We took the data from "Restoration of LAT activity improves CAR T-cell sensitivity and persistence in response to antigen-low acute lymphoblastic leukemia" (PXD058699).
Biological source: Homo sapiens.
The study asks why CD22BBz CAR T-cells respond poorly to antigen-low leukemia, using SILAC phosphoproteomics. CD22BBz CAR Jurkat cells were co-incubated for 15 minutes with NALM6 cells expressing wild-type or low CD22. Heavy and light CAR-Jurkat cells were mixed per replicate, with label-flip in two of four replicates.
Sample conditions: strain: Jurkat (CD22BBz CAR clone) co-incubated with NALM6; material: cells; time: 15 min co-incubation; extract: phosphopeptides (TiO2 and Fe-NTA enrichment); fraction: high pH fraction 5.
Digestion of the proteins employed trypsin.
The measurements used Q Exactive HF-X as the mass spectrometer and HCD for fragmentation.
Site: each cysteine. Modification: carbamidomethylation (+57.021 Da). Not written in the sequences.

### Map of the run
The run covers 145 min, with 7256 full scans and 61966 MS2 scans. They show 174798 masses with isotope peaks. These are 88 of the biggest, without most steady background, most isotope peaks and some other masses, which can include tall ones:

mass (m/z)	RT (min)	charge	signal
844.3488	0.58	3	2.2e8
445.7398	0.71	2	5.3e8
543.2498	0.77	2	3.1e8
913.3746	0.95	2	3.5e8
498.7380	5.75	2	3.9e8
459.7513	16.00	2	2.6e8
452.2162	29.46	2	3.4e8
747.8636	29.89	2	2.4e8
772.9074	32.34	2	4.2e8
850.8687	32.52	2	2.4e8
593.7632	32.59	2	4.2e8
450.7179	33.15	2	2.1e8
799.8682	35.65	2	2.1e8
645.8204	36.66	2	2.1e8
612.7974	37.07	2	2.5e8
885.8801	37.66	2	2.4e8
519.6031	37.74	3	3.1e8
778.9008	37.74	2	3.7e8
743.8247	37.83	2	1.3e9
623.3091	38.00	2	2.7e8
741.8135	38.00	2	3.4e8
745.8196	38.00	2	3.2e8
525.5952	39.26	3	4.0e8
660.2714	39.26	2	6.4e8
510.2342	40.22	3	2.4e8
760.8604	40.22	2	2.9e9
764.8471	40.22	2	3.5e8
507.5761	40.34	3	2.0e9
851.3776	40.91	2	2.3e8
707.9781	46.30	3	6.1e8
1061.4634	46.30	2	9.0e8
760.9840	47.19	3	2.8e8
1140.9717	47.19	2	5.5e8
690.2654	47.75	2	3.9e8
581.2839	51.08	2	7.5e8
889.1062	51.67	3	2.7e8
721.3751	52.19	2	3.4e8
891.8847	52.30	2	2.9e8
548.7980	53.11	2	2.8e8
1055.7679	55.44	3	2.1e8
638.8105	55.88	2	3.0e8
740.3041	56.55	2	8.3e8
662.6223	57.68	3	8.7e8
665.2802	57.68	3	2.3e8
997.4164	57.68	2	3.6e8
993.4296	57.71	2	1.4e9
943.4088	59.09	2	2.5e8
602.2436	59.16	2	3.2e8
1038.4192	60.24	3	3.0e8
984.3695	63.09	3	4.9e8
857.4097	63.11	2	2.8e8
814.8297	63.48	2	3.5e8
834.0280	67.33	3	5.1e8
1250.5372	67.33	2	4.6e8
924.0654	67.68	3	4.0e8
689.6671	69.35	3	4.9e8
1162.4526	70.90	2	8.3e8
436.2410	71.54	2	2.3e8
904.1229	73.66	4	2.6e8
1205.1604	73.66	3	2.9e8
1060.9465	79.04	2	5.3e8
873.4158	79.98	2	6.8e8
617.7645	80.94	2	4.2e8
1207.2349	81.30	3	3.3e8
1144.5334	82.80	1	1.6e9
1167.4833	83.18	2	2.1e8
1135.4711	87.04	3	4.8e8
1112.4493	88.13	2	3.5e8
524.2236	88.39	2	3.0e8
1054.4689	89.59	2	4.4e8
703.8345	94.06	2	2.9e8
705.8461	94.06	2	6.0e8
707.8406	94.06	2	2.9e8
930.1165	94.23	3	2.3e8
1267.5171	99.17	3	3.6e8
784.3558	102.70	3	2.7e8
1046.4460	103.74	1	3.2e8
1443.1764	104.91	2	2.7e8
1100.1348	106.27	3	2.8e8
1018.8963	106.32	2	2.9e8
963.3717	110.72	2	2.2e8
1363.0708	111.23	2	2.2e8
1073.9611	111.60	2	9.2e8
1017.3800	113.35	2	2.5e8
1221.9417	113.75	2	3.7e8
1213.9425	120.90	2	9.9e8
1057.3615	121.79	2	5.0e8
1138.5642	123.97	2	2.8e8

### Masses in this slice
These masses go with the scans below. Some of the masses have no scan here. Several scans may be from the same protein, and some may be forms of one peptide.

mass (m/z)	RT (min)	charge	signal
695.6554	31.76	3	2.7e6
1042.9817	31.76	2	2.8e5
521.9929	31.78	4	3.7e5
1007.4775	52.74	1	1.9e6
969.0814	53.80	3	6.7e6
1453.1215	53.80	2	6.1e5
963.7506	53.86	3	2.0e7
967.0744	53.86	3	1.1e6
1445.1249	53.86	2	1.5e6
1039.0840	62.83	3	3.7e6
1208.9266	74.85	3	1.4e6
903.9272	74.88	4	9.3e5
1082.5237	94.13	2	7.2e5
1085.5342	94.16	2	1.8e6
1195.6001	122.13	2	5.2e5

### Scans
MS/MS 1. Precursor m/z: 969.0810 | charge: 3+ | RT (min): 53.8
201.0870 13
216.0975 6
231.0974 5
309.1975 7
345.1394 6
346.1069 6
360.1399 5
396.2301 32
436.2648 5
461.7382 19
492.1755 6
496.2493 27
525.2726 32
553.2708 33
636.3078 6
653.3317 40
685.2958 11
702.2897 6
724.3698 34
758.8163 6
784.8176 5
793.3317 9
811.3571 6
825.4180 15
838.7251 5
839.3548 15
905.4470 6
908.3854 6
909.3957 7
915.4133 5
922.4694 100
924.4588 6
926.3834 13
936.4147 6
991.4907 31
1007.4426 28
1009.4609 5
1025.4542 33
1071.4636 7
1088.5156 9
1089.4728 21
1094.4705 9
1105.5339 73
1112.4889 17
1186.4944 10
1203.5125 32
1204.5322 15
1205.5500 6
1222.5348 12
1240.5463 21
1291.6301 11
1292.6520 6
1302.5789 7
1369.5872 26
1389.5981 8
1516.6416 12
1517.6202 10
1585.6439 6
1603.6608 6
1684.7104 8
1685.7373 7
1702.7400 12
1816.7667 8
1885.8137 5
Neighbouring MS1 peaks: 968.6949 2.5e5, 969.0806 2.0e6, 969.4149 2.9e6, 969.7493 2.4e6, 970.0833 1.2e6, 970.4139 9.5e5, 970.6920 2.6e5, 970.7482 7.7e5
Fragment matches: 309.20 = y2, 396.23 = y3, 525.27 = y4, 653.33 = y5, 724.37 = y6, 825.42 = y7, 922.47 = y8, 461.74 = y8 2+, 1089.47 = y9, 1203.51 = y10, 1302.58 = y11, 201.09 = b2, 702.29 = b7, 839.35 = b8, 926.38 = b9, 1025.45 = b10, 1112.49 = b11, 1240.55 = b12, 1369.59 = b13, 685.30 = b13 2+, 758.82 = b14 2+, 1603.66 = b15, 1816.77 = b17, 636.31 = y5-NH3, 905.45 = y8-NH3, 991.49 = y9-H3PO4, 1071.46 = y9-H2O, 496.25 = y9-H3PO4 2+, 1105.53 = y10-H3PO4, 1186.49 = y10-NH3, 553.27 = y10-H3PO4 2+, 1291.63 = y12-H3PO4, 1007.44 = b10-H2O, 1094.47 = b11-H2O, 1222.53 = b12-H2O, 1585.64 = b15-H2O, 793.33 = b15-H2O 2+, 1684.71 = b16-H2O, 811.36 = a8, 936.41 = precursor-H3PO4 3+, 216.10 = SQ internal, 231.10 = ET internal, 345.14 = SQE internal, 360.14 = ETE internal, 492.18 = SQEM(ox) internal
Peptide call: AETEEAAHSVSQEM(ox)SVNS(ph)PTAQESQR(+6), secure

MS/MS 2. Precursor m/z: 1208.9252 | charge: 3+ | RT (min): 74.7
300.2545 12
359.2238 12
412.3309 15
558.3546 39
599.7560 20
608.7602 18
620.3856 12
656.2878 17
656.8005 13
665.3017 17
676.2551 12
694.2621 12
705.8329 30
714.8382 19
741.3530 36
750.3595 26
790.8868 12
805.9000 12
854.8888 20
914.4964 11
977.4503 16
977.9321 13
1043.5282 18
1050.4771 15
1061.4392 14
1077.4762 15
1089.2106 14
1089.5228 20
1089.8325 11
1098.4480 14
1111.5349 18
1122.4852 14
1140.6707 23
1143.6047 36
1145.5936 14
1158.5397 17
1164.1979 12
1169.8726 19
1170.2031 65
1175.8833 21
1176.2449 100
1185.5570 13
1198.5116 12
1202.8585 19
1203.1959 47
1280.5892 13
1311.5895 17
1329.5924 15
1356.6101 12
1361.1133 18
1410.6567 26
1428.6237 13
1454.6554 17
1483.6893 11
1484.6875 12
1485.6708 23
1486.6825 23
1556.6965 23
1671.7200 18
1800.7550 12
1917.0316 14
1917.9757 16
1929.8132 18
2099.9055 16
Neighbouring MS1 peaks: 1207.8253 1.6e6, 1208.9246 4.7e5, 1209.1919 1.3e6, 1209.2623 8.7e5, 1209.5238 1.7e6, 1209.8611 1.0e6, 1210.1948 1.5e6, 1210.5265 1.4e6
Fragment matches: 558.35 = y6, 1140.67 = y12, 854.89 = y16 2+, 1454.66 = y28 2+, 1089.52 = y31 3+, 359.22 = b3, 620.39 = b5, 1917.03 = b18, 1483.69 = b27 2+, 805.90 = y16-H3PO4 2+
Peptide call: K(+4)EPEK(+4)PQVEILSSEGAGEPHS(ph)S(ph)PELAATPGGPVK(+4), uncertain

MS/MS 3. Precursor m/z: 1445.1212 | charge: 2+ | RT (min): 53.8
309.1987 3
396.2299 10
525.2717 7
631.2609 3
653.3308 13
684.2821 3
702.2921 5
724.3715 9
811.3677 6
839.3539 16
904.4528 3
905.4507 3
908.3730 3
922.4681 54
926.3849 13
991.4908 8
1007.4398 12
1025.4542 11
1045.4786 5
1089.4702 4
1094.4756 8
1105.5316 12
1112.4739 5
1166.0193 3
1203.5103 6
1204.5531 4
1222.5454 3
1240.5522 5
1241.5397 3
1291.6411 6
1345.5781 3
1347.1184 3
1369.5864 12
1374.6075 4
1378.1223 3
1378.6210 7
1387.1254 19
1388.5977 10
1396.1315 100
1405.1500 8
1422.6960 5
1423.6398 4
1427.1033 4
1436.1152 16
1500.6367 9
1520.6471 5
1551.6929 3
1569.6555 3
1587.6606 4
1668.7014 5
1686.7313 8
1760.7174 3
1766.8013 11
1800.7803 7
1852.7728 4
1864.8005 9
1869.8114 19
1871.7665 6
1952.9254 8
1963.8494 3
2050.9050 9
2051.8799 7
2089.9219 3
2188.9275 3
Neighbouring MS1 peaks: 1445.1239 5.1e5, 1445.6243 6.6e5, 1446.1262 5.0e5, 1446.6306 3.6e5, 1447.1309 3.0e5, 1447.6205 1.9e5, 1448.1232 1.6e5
Compared with scan 1, this peptide measures about 15.99 Da lighter. The peaks in common include that scan's y2, y3, y4, y5, y6, y8, y9 and y10. Shifted by that mass: that scan's b15 to 1587.66, b17 to 1800.78.
Fragment matches: 309.20 = y2, 396.23 = y3, 525.27 = y4, 653.33 = y5, 724.37 = y6, 922.47 = y8, 1089.47 = y9, 1203.51 = y10, 1520.65 = y13, 1864.80 = y16, 1963.85 = y17, 2050.91 = y18, 1094.48 = y19 2+, 631.26 = b6, 702.29 = b7, 839.35 = b8, 926.38 = b9, 1025.45 = b10, 1112.47 = b11, 1240.55 = b12, 1369.59 = b13, 1500.64 = b14, 1587.66 = b15, 1686.73 = b16, 1800.78 = b17, 904.45 = y8-H2O, 905.45 = y8-NH3, 991.49 = y9-H3PO4, 1105.53 = y10-H3PO4, 1291.64 = y12-H3PO4, 1760.72 = y15-NH3, 1766.80 = y16-H3PO4, 1952.93 = y18-H3PO4, 1045.48 = y19-H3PO4 2+, 684.28 = b7-H2O, 908.37 = b9-H2O, 1007.44 = b10-H2O, 1222.55 = b12-H2O, 1569.66 = b15-H2O, 1668.70 = b16-H2O, 1869.81 = b18-H3PO4, 1396.13 = precursor-H3PO4 2+, 1436.12 = precursor-H2O 2+
Peptide call: AETEEAAHSVSQEMSVNS(ph)PTAQESQR(+6), secure

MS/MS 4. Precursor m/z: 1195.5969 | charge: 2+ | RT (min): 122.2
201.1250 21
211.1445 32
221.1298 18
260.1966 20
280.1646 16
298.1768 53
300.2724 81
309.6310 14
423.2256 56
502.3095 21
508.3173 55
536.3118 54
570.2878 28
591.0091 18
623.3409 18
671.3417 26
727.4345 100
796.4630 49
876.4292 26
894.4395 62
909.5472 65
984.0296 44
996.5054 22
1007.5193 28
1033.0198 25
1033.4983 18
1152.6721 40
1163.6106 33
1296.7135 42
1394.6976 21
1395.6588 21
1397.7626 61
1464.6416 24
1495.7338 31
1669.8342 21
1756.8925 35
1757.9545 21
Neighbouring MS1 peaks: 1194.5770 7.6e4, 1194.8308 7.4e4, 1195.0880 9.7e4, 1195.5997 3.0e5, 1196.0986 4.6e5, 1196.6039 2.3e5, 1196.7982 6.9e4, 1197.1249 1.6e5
Fragment matches: 260.20 = y2, 727.43 = y6, 894.44 = y7, 1007.52 = y8, 1163.61 = y10, 1394.70 = y13, 1495.73 = y14, 1033.02 = y20 2+, 423.23 = b4, 536.31 = b5, 623.34 = b6, 996.51 = b10, 796.46 = y7-H3PO4, 876.43 = y7-H2O, 909.55 = y8-H3PO4, 1152.67 = y11-H3PO4, 1296.71 = y13-H3PO4, 1397.76 = y14-H3PO4, 1756.89 = y18-H3PO4, 984.03 = y20-H3PO4 2+, 298.18 = a3, 508.32 = a5, 201.13 = IS internal, 211.14 = LP internal, 570.29 = PISGSQ internal
Peptide call: (pyro)-QTLPISGSQTGSSGVIS(ph)PQELLK, secure

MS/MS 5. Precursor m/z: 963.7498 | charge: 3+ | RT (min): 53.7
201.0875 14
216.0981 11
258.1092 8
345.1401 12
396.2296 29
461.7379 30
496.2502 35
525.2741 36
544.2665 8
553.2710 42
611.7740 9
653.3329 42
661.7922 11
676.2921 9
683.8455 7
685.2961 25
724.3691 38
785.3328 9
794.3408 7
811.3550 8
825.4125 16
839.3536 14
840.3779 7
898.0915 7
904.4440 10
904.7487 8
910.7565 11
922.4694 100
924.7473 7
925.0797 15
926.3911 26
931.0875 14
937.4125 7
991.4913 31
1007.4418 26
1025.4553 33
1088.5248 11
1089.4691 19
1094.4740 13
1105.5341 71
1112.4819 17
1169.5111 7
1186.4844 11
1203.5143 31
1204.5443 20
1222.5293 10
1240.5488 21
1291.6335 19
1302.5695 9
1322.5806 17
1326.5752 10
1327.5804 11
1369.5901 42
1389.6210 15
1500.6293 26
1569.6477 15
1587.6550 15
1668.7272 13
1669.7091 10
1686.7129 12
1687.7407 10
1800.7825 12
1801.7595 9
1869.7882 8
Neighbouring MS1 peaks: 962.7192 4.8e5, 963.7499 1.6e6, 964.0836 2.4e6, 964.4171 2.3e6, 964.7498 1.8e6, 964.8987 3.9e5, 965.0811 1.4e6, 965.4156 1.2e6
The same neutral mass as scan 3, in a different charge state and at about the same time. Recurring here: scan 3's y3, y4, y5, y6, y8, y9, y10 and y19 2+.
Fragment matches: 396.23 = y3, 525.27 = y4, 653.33 = y5, 724.37 = y6, 825.41 = y7, 922.47 = y8, 461.74 = y8 2+, 1089.47 = y9, 1203.51 = y10, 1302.57 = y11, 1389.62 = y12, 1094.47 = y19 2+, 201.09 = b2, 839.35 = b8, 926.39 = b9, 1025.46 = b10, 1112.48 = b11, 1240.55 = b12, 1369.59 = b13, 685.30 = b13 2+, 1500.63 = b14, 1587.66 = b15, 794.34 = b15 2+, 1686.71 = b16, 1800.78 = b17, 991.49 = y9-H3PO4, 496.25 = y9-H3PO4 2+, 1105.53 = y10-H3PO4, 1186.48 = y10-NH3, 553.27 = y10-H3PO4 2+, 1291.63 = y12-H3PO4, 1007.44 = b10-H2O, 1222.53 = b12-H2O, 611.77 = b12-H2O 2+, 676.29 = b13-H2O 2+, 1569.65 = b15-H2O, 785.33 = b15-H2O 2+, 1668.73 = b16-H2O, 1669.71 = b16-NH3, 1869.79 = b18-H3PO4, 811.36 = a8, 931.09 = precursor-H3PO4 3+, 216.10 = SQ internal, 258.11 = QE internal, 345.14 = SQE internal
Peptide call: AETEEAAHSVSQEMSVNS(ph)PTAQESQR(+6), secure

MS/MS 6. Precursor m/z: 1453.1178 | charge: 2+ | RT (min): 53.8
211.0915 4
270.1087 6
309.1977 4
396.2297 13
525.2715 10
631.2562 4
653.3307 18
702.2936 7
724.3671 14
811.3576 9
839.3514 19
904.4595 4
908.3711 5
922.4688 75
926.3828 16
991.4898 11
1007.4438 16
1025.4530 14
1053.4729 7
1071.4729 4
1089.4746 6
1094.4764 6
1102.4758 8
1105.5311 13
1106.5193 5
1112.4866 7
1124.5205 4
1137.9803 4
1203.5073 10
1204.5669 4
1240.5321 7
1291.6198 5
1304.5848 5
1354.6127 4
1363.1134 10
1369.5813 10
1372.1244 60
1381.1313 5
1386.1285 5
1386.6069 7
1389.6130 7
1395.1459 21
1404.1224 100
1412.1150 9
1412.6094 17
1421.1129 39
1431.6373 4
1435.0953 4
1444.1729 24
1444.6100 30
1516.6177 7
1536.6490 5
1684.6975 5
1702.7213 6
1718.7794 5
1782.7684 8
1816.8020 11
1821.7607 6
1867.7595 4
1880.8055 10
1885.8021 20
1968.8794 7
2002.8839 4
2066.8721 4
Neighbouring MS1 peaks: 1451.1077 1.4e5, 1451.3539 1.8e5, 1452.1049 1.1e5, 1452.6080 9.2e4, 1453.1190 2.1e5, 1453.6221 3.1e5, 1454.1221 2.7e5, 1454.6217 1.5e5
The same neutral mass as scan 1, in a different charge state and at about the same time. Recurring here: that scan's y2, y3, y4, y5, y6, y8, y9 and y10.
Fragment matches: 309.20 = y2, 396.23 = y3, 525.27 = y4, 653.33 = y5, 724.37 = y6, 922.47 = y8, 1089.47 = y9, 1203.51 = y10, 1389.61 = y12, 1536.65 = y13, 2066.87 = y18, 1102.48 = y19 2+, 1137.98 = y20 2+, 631.26 = b6, 702.29 = b7, 839.35 = b8, 926.38 = b9, 1025.45 = b10, 1112.49 = b11, 1240.53 = b12, 1369.58 = b13, 1516.62 = b14, 1702.72 = b16, 904.46 = y8-H2O, 991.49 = y9-H3PO4, 1105.53 = y10-H3PO4, 1291.62 = y12-H3PO4, 2002.88 = y18-CH4SO, 1053.47 = y19-H3PO4 2+, 1124.52 = y21-H3PO4 2+, 908.37 = b9-H2O, 1007.44 = b10-H2O, 1094.48 = b11-H2O, 1684.70 = b16-H2O, 1885.80 = b18-H3PO4, 811.36 = a8, 1404.12 = precursor-H3PO4 2+, 1421.11 = precursor-CH4SO 2+, 1444.61 = precursor-NH3 2+
Peptide call: AETEEAAHSVSQEM(ox)SVNS(ph)PTAQESQR(+6), secure

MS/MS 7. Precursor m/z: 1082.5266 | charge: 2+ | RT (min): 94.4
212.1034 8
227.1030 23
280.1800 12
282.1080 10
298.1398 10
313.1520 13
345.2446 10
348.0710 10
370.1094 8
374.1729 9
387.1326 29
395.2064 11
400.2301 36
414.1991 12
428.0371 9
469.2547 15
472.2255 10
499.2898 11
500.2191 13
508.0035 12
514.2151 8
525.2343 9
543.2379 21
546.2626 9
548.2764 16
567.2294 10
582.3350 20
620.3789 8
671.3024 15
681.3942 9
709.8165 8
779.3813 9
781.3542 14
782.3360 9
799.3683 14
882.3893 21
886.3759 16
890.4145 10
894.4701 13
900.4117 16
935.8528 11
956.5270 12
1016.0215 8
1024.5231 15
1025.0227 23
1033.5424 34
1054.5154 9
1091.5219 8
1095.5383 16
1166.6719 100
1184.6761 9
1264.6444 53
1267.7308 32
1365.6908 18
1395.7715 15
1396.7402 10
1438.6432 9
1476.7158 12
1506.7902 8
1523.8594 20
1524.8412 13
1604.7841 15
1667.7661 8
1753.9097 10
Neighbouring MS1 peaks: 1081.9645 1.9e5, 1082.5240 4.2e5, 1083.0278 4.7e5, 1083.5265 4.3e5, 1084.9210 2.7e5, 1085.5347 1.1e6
Fragment matches: 400.23 = y3, 567.23 = y4, 779.38 = y6, 1054.52 = y8, 1264.64 = y10, 1365.69 = y11, 313.15 = b3, 414.20 = b4, 543.24 = b5, 671.30 = b6, 799.37 = b7, 900.41 = b8, 469.25 = y4-H3PO4, 582.34 = y5-H3PO4, 681.39 = y6-H3PO4, 890.41 = y7-NH3, 956.53 = y8-H3PO4, 1166.67 = y10-H3PO4, 1267.73 = y11-H3PO4, 1395.77 = y12-H3PO4, 1476.72 = y12-NH3, 1523.86 = y13-H3PO4, 1604.78 = y13-NH3, 1753.91 = y15-H3PO4, 525.23 = b5-H2O, 781.35 = b7-H2O, 782.34 = b7-NH3, 882.39 = b8-H2O, 1033.54 = precursor-H3PO4 2+, 212.10 = PN internal
Peptide call: TPNTEQQTPLFQVIS(ph)PQR, secure

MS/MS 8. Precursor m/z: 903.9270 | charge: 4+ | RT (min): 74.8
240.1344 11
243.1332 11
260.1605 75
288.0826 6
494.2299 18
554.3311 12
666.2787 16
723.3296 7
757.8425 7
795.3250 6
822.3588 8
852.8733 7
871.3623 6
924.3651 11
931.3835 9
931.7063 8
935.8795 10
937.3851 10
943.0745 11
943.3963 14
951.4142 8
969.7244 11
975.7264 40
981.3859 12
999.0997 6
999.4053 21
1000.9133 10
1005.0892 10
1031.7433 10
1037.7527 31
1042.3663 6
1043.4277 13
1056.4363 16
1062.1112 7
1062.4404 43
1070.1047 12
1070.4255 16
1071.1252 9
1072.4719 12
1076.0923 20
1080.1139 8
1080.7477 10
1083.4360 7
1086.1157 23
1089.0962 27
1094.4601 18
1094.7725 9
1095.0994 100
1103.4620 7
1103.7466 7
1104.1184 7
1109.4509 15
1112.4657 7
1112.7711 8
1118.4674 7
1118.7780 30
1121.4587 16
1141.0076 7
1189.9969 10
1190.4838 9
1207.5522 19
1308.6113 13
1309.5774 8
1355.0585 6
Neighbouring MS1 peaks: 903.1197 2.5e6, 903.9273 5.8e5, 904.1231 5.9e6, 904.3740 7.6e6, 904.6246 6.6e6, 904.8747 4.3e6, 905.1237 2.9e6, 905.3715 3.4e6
Fragment matches: 554.33 = y6, 852.87 = y16 2+, 937.39 = y18-NH3 2+, 1000.91 = y20-H2O 2+, 1109.45 = y22-NH3 2+, 240.13 = b2-H2O
Peptide call: KEPEKPQVEILSSEGAGEPHSS(ph)PELAAT(ph)PGGPVK, outside chance; KEPEKPQVEILSSEGAGEPHS(ph)SPELAAT(ph)PGGPVK, outside chance; KEPEKPQVEILSSEGAGEPHS(ph)S(ph)PELAATPGGPVK, outside chance
Too few site-determining ions to place the modification firmly.

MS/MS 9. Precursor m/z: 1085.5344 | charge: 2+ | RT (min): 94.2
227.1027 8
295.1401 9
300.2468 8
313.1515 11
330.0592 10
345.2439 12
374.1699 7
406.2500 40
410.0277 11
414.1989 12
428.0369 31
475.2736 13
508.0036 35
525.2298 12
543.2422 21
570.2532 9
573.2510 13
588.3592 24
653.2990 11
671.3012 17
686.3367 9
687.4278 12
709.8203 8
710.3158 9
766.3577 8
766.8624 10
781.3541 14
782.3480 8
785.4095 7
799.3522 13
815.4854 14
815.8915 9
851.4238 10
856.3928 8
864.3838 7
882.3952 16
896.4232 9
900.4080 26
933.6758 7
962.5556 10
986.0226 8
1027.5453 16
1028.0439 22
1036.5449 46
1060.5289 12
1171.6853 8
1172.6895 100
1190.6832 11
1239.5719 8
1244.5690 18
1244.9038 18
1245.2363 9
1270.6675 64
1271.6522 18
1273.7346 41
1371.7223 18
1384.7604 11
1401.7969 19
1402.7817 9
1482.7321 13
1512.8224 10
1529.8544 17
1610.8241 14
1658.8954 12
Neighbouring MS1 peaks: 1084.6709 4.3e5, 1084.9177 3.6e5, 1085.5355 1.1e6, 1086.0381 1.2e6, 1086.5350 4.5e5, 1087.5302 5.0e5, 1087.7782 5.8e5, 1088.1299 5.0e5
Relative to scan 7, this peptide measures about 6.02 Da heavier. The peaks in common include that scan's b3, b4, b5, b6, b7 and b8. Moved by the same mass: scan 7's y3 to 406.25, y4 to 573.25, y6 to 785.41, y8 to 1060.53, y10 to 1270.67.
Fragment matches: 406.25 = y3, 573.25 = y4, 686.34 = y5, 785.41 = y6, 1060.53 = y8, 1270.67 = y10, 1371.72 = y11, 313.15 = b3, 414.20 = b4, 543.24 = b5, 671.30 = b6, 799.35 = b7, 900.41 = b8, 475.27 = y4-H3PO4, 588.36 = y5-H3PO4, 687.43 = y6-H3PO4, 815.49 = y7-H3PO4, 962.56 = y8-H3PO4, 1172.69 = y10-H3PO4, 1273.73 = y11-H3PO4, 1401.80 = y12-H3PO4, 1529.85 = y13-H3PO4, 1658.90 = y14-H3PO4, 986.02 = y17-H3PO4 2+, 295.14 = b3-H2O, 525.23 = b5-H2O, 781.35 = b7-H2O, 882.40 = b8-H2O, 1036.54 = precursor-H3PO4 2+, 570.25 = PNTEQ internal
Peptide call: TPNTEQQTPLFQVIS(ph)PQR(+6), secure

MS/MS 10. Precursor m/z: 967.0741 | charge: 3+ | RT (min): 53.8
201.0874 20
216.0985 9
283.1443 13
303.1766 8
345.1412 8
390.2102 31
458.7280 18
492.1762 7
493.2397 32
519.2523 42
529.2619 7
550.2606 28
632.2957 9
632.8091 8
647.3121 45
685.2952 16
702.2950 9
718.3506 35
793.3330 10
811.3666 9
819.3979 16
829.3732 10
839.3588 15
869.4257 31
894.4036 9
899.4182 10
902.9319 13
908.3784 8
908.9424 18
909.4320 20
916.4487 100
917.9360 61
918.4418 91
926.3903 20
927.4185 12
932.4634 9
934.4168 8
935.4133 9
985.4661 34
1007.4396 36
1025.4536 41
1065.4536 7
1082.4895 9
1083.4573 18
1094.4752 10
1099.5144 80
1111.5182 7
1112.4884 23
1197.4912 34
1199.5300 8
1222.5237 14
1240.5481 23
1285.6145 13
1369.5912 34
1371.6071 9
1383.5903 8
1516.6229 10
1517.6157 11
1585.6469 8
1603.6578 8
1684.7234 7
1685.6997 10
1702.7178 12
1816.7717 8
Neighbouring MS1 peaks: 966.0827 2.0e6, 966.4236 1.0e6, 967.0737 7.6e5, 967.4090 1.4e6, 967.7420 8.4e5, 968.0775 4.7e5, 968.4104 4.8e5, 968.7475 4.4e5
Compared with scan 6, this peptide measures about 6.02 Da lighter. The peaks in common include that scan's b8, b9, b10, b11, b12, b13, b14 and b16. Moved by the same mass: scan 6's y2 to 303.18, y3 to 390.21, y4 to 519.25, y5 to 647.31, y6 to 718.35.
Fragment matches: 303.18 = y2, 390.21 = y3, 519.25 = y4, 647.31 = y5, 718.35 = y6, 819.40 = y7, 916.45 = y8, 458.73 = y8 2+, 1083.46 = y9, 1197.49 = y10, 1383.59 = y12, 201.09 = b2, 702.30 = b7, 839.36 = b8, 926.39 = b9, 1025.45 = b10, 1112.49 = b11, 1240.55 = b12, 1369.59 = b13, 685.30 = b13 2+, 1516.62 = b14, 1603.66 = b15, 1702.72 = b16, 1816.77 = b17, 899.42 = y8-NH3, 985.47 = y9-H3PO4, 493.24 = y9-H3PO4 2+, 1099.51 = y10-H3PO4, 550.26 = y10-H3PO4 2+, 1285.61 = y12-H3PO4, 908.38 = b9-H2O, 1007.44 = b10-H2O, 1094.48 = b11-H2O, 1222.52 = b12-H2O, 1585.65 = b15-H2O, 793.33 = b15-H2O 2+, 1684.72 = b16-H2O, 1685.70 = b16-NH3, 934.42 = precursor-H3PO4 3+, 216.10 = SQ internal, 345.14 = SQE internal, 492.18 = SQEM(ox) internal, 1517.62 = b14 13C
Peptide call: AETEEAAHSVSQEM(ox)SVNS(ph)PTAQESQR, secure

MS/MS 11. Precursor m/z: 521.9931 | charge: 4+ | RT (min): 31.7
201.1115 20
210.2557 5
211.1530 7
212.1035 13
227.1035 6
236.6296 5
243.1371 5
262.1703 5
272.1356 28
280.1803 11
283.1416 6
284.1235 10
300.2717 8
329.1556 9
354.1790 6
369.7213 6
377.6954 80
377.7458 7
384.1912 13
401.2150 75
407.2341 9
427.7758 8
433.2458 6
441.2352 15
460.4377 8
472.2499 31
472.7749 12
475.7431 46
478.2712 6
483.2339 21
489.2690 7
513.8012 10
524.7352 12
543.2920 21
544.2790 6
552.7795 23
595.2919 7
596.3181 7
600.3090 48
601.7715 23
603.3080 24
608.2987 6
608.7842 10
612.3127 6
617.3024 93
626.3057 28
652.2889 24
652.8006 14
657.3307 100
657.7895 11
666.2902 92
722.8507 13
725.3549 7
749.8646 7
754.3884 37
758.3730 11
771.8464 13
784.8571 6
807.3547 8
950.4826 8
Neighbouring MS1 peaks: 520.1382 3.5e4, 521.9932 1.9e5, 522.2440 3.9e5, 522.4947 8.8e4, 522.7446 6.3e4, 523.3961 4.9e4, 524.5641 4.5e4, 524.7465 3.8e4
Fragment matches: 401.22 = y3, 201.11 = y3 2+, 472.25 = y4, 236.63 = y4 2+, 543.29 = y5, 600.31 = y6, 657.33 = y7, 754.39 = y8, 377.70 = y8 2+, 272.14 = b2, 329.16 = b3, 483.23 = b5, 596.32 = b6, 725.35 = b7, 441.24 = b8 2+, 524.74 = b9 2+, 601.77 = b11 2+, 666.29 = b12 2+, 771.85 = b15 2+, 807.35 = b16 2+, 384.19 = y3-NH3, 354.18 = b7-H2O 2+, 950.48 = b9-H3PO4, 475.74 = b9-H3PO4 2+, 552.78 = b11-H3PO4 2+, 617.30 = b12-H3PO4 2+, 657.79 = b12-NH3 2+, 722.85 = b15-H3PO4 2+, 758.37 = b16-H3PO4 2+, 212.10 = GPG internal, 227.10 = EP internal, 283.14 = PGGA internal, 284.12 = PGE internal
Peptide call: RDGPGLERS(ph)PGEPGGAAPER, secure

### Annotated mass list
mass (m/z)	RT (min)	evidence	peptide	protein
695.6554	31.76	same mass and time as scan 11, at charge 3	RDGPGLERS(ph)PGEPGGAAPER	SIRT1
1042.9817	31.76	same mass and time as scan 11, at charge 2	RDGPGLERS(ph)PGEPGGAAPER	SIRT1
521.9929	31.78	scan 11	RDGPGLERS(ph)PGEPGGAAPER	SIRT1
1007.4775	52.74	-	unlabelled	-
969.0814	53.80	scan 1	AETEEAAHSVSQEM(ox)SVNS(ph)PTAQESQR(+6)	ZBTB40
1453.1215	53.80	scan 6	AETEEAAHSVSQEM(ox)SVNS(ph)PTAQESQR(+6)	ZBTB40
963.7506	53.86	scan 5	AETEEAAHSVSQEMSVNS(ph)PTAQESQR(+6)	ZBTB40
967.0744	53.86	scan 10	AETEEAAHSVSQEM(ox)SVNS(ph)PTAQESQR	ZBTB40
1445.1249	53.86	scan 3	AETEEAAHSVSQEMSVNS(ph)PTAQESQR(+6)	ZBTB40
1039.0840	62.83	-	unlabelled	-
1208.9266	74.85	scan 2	K(+4)EPEK(+4)PQVEILSSEGAGEPHS(ph)S(ph)PELAATPGGPVK(+4) (uncertain)	ZBTB40, if the peptide is right
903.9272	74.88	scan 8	KEPEKPQVEILSSEGAGEPHSS(ph)PELAAT(ph)PGGPVK (only a guess)	ZBTB40, if the peptide is right
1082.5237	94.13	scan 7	TPNTEQQTPLFQVIS(ph)PQR	DCP1B
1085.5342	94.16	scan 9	TPNTEQQTPLFQVIS(ph)PQR(+6)	DCP1B
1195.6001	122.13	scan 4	(pyro)-QTLPISGSQTGSSGVIS(ph)PQELLK	DCP1B

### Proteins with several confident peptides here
- Scans 4, 7 and 9: 2 peptides of mRNA-decapping enzyme 1B (DCP1B, Q8IZD4). These scans cover residues 432-454 and 497-514 of its 617 residues.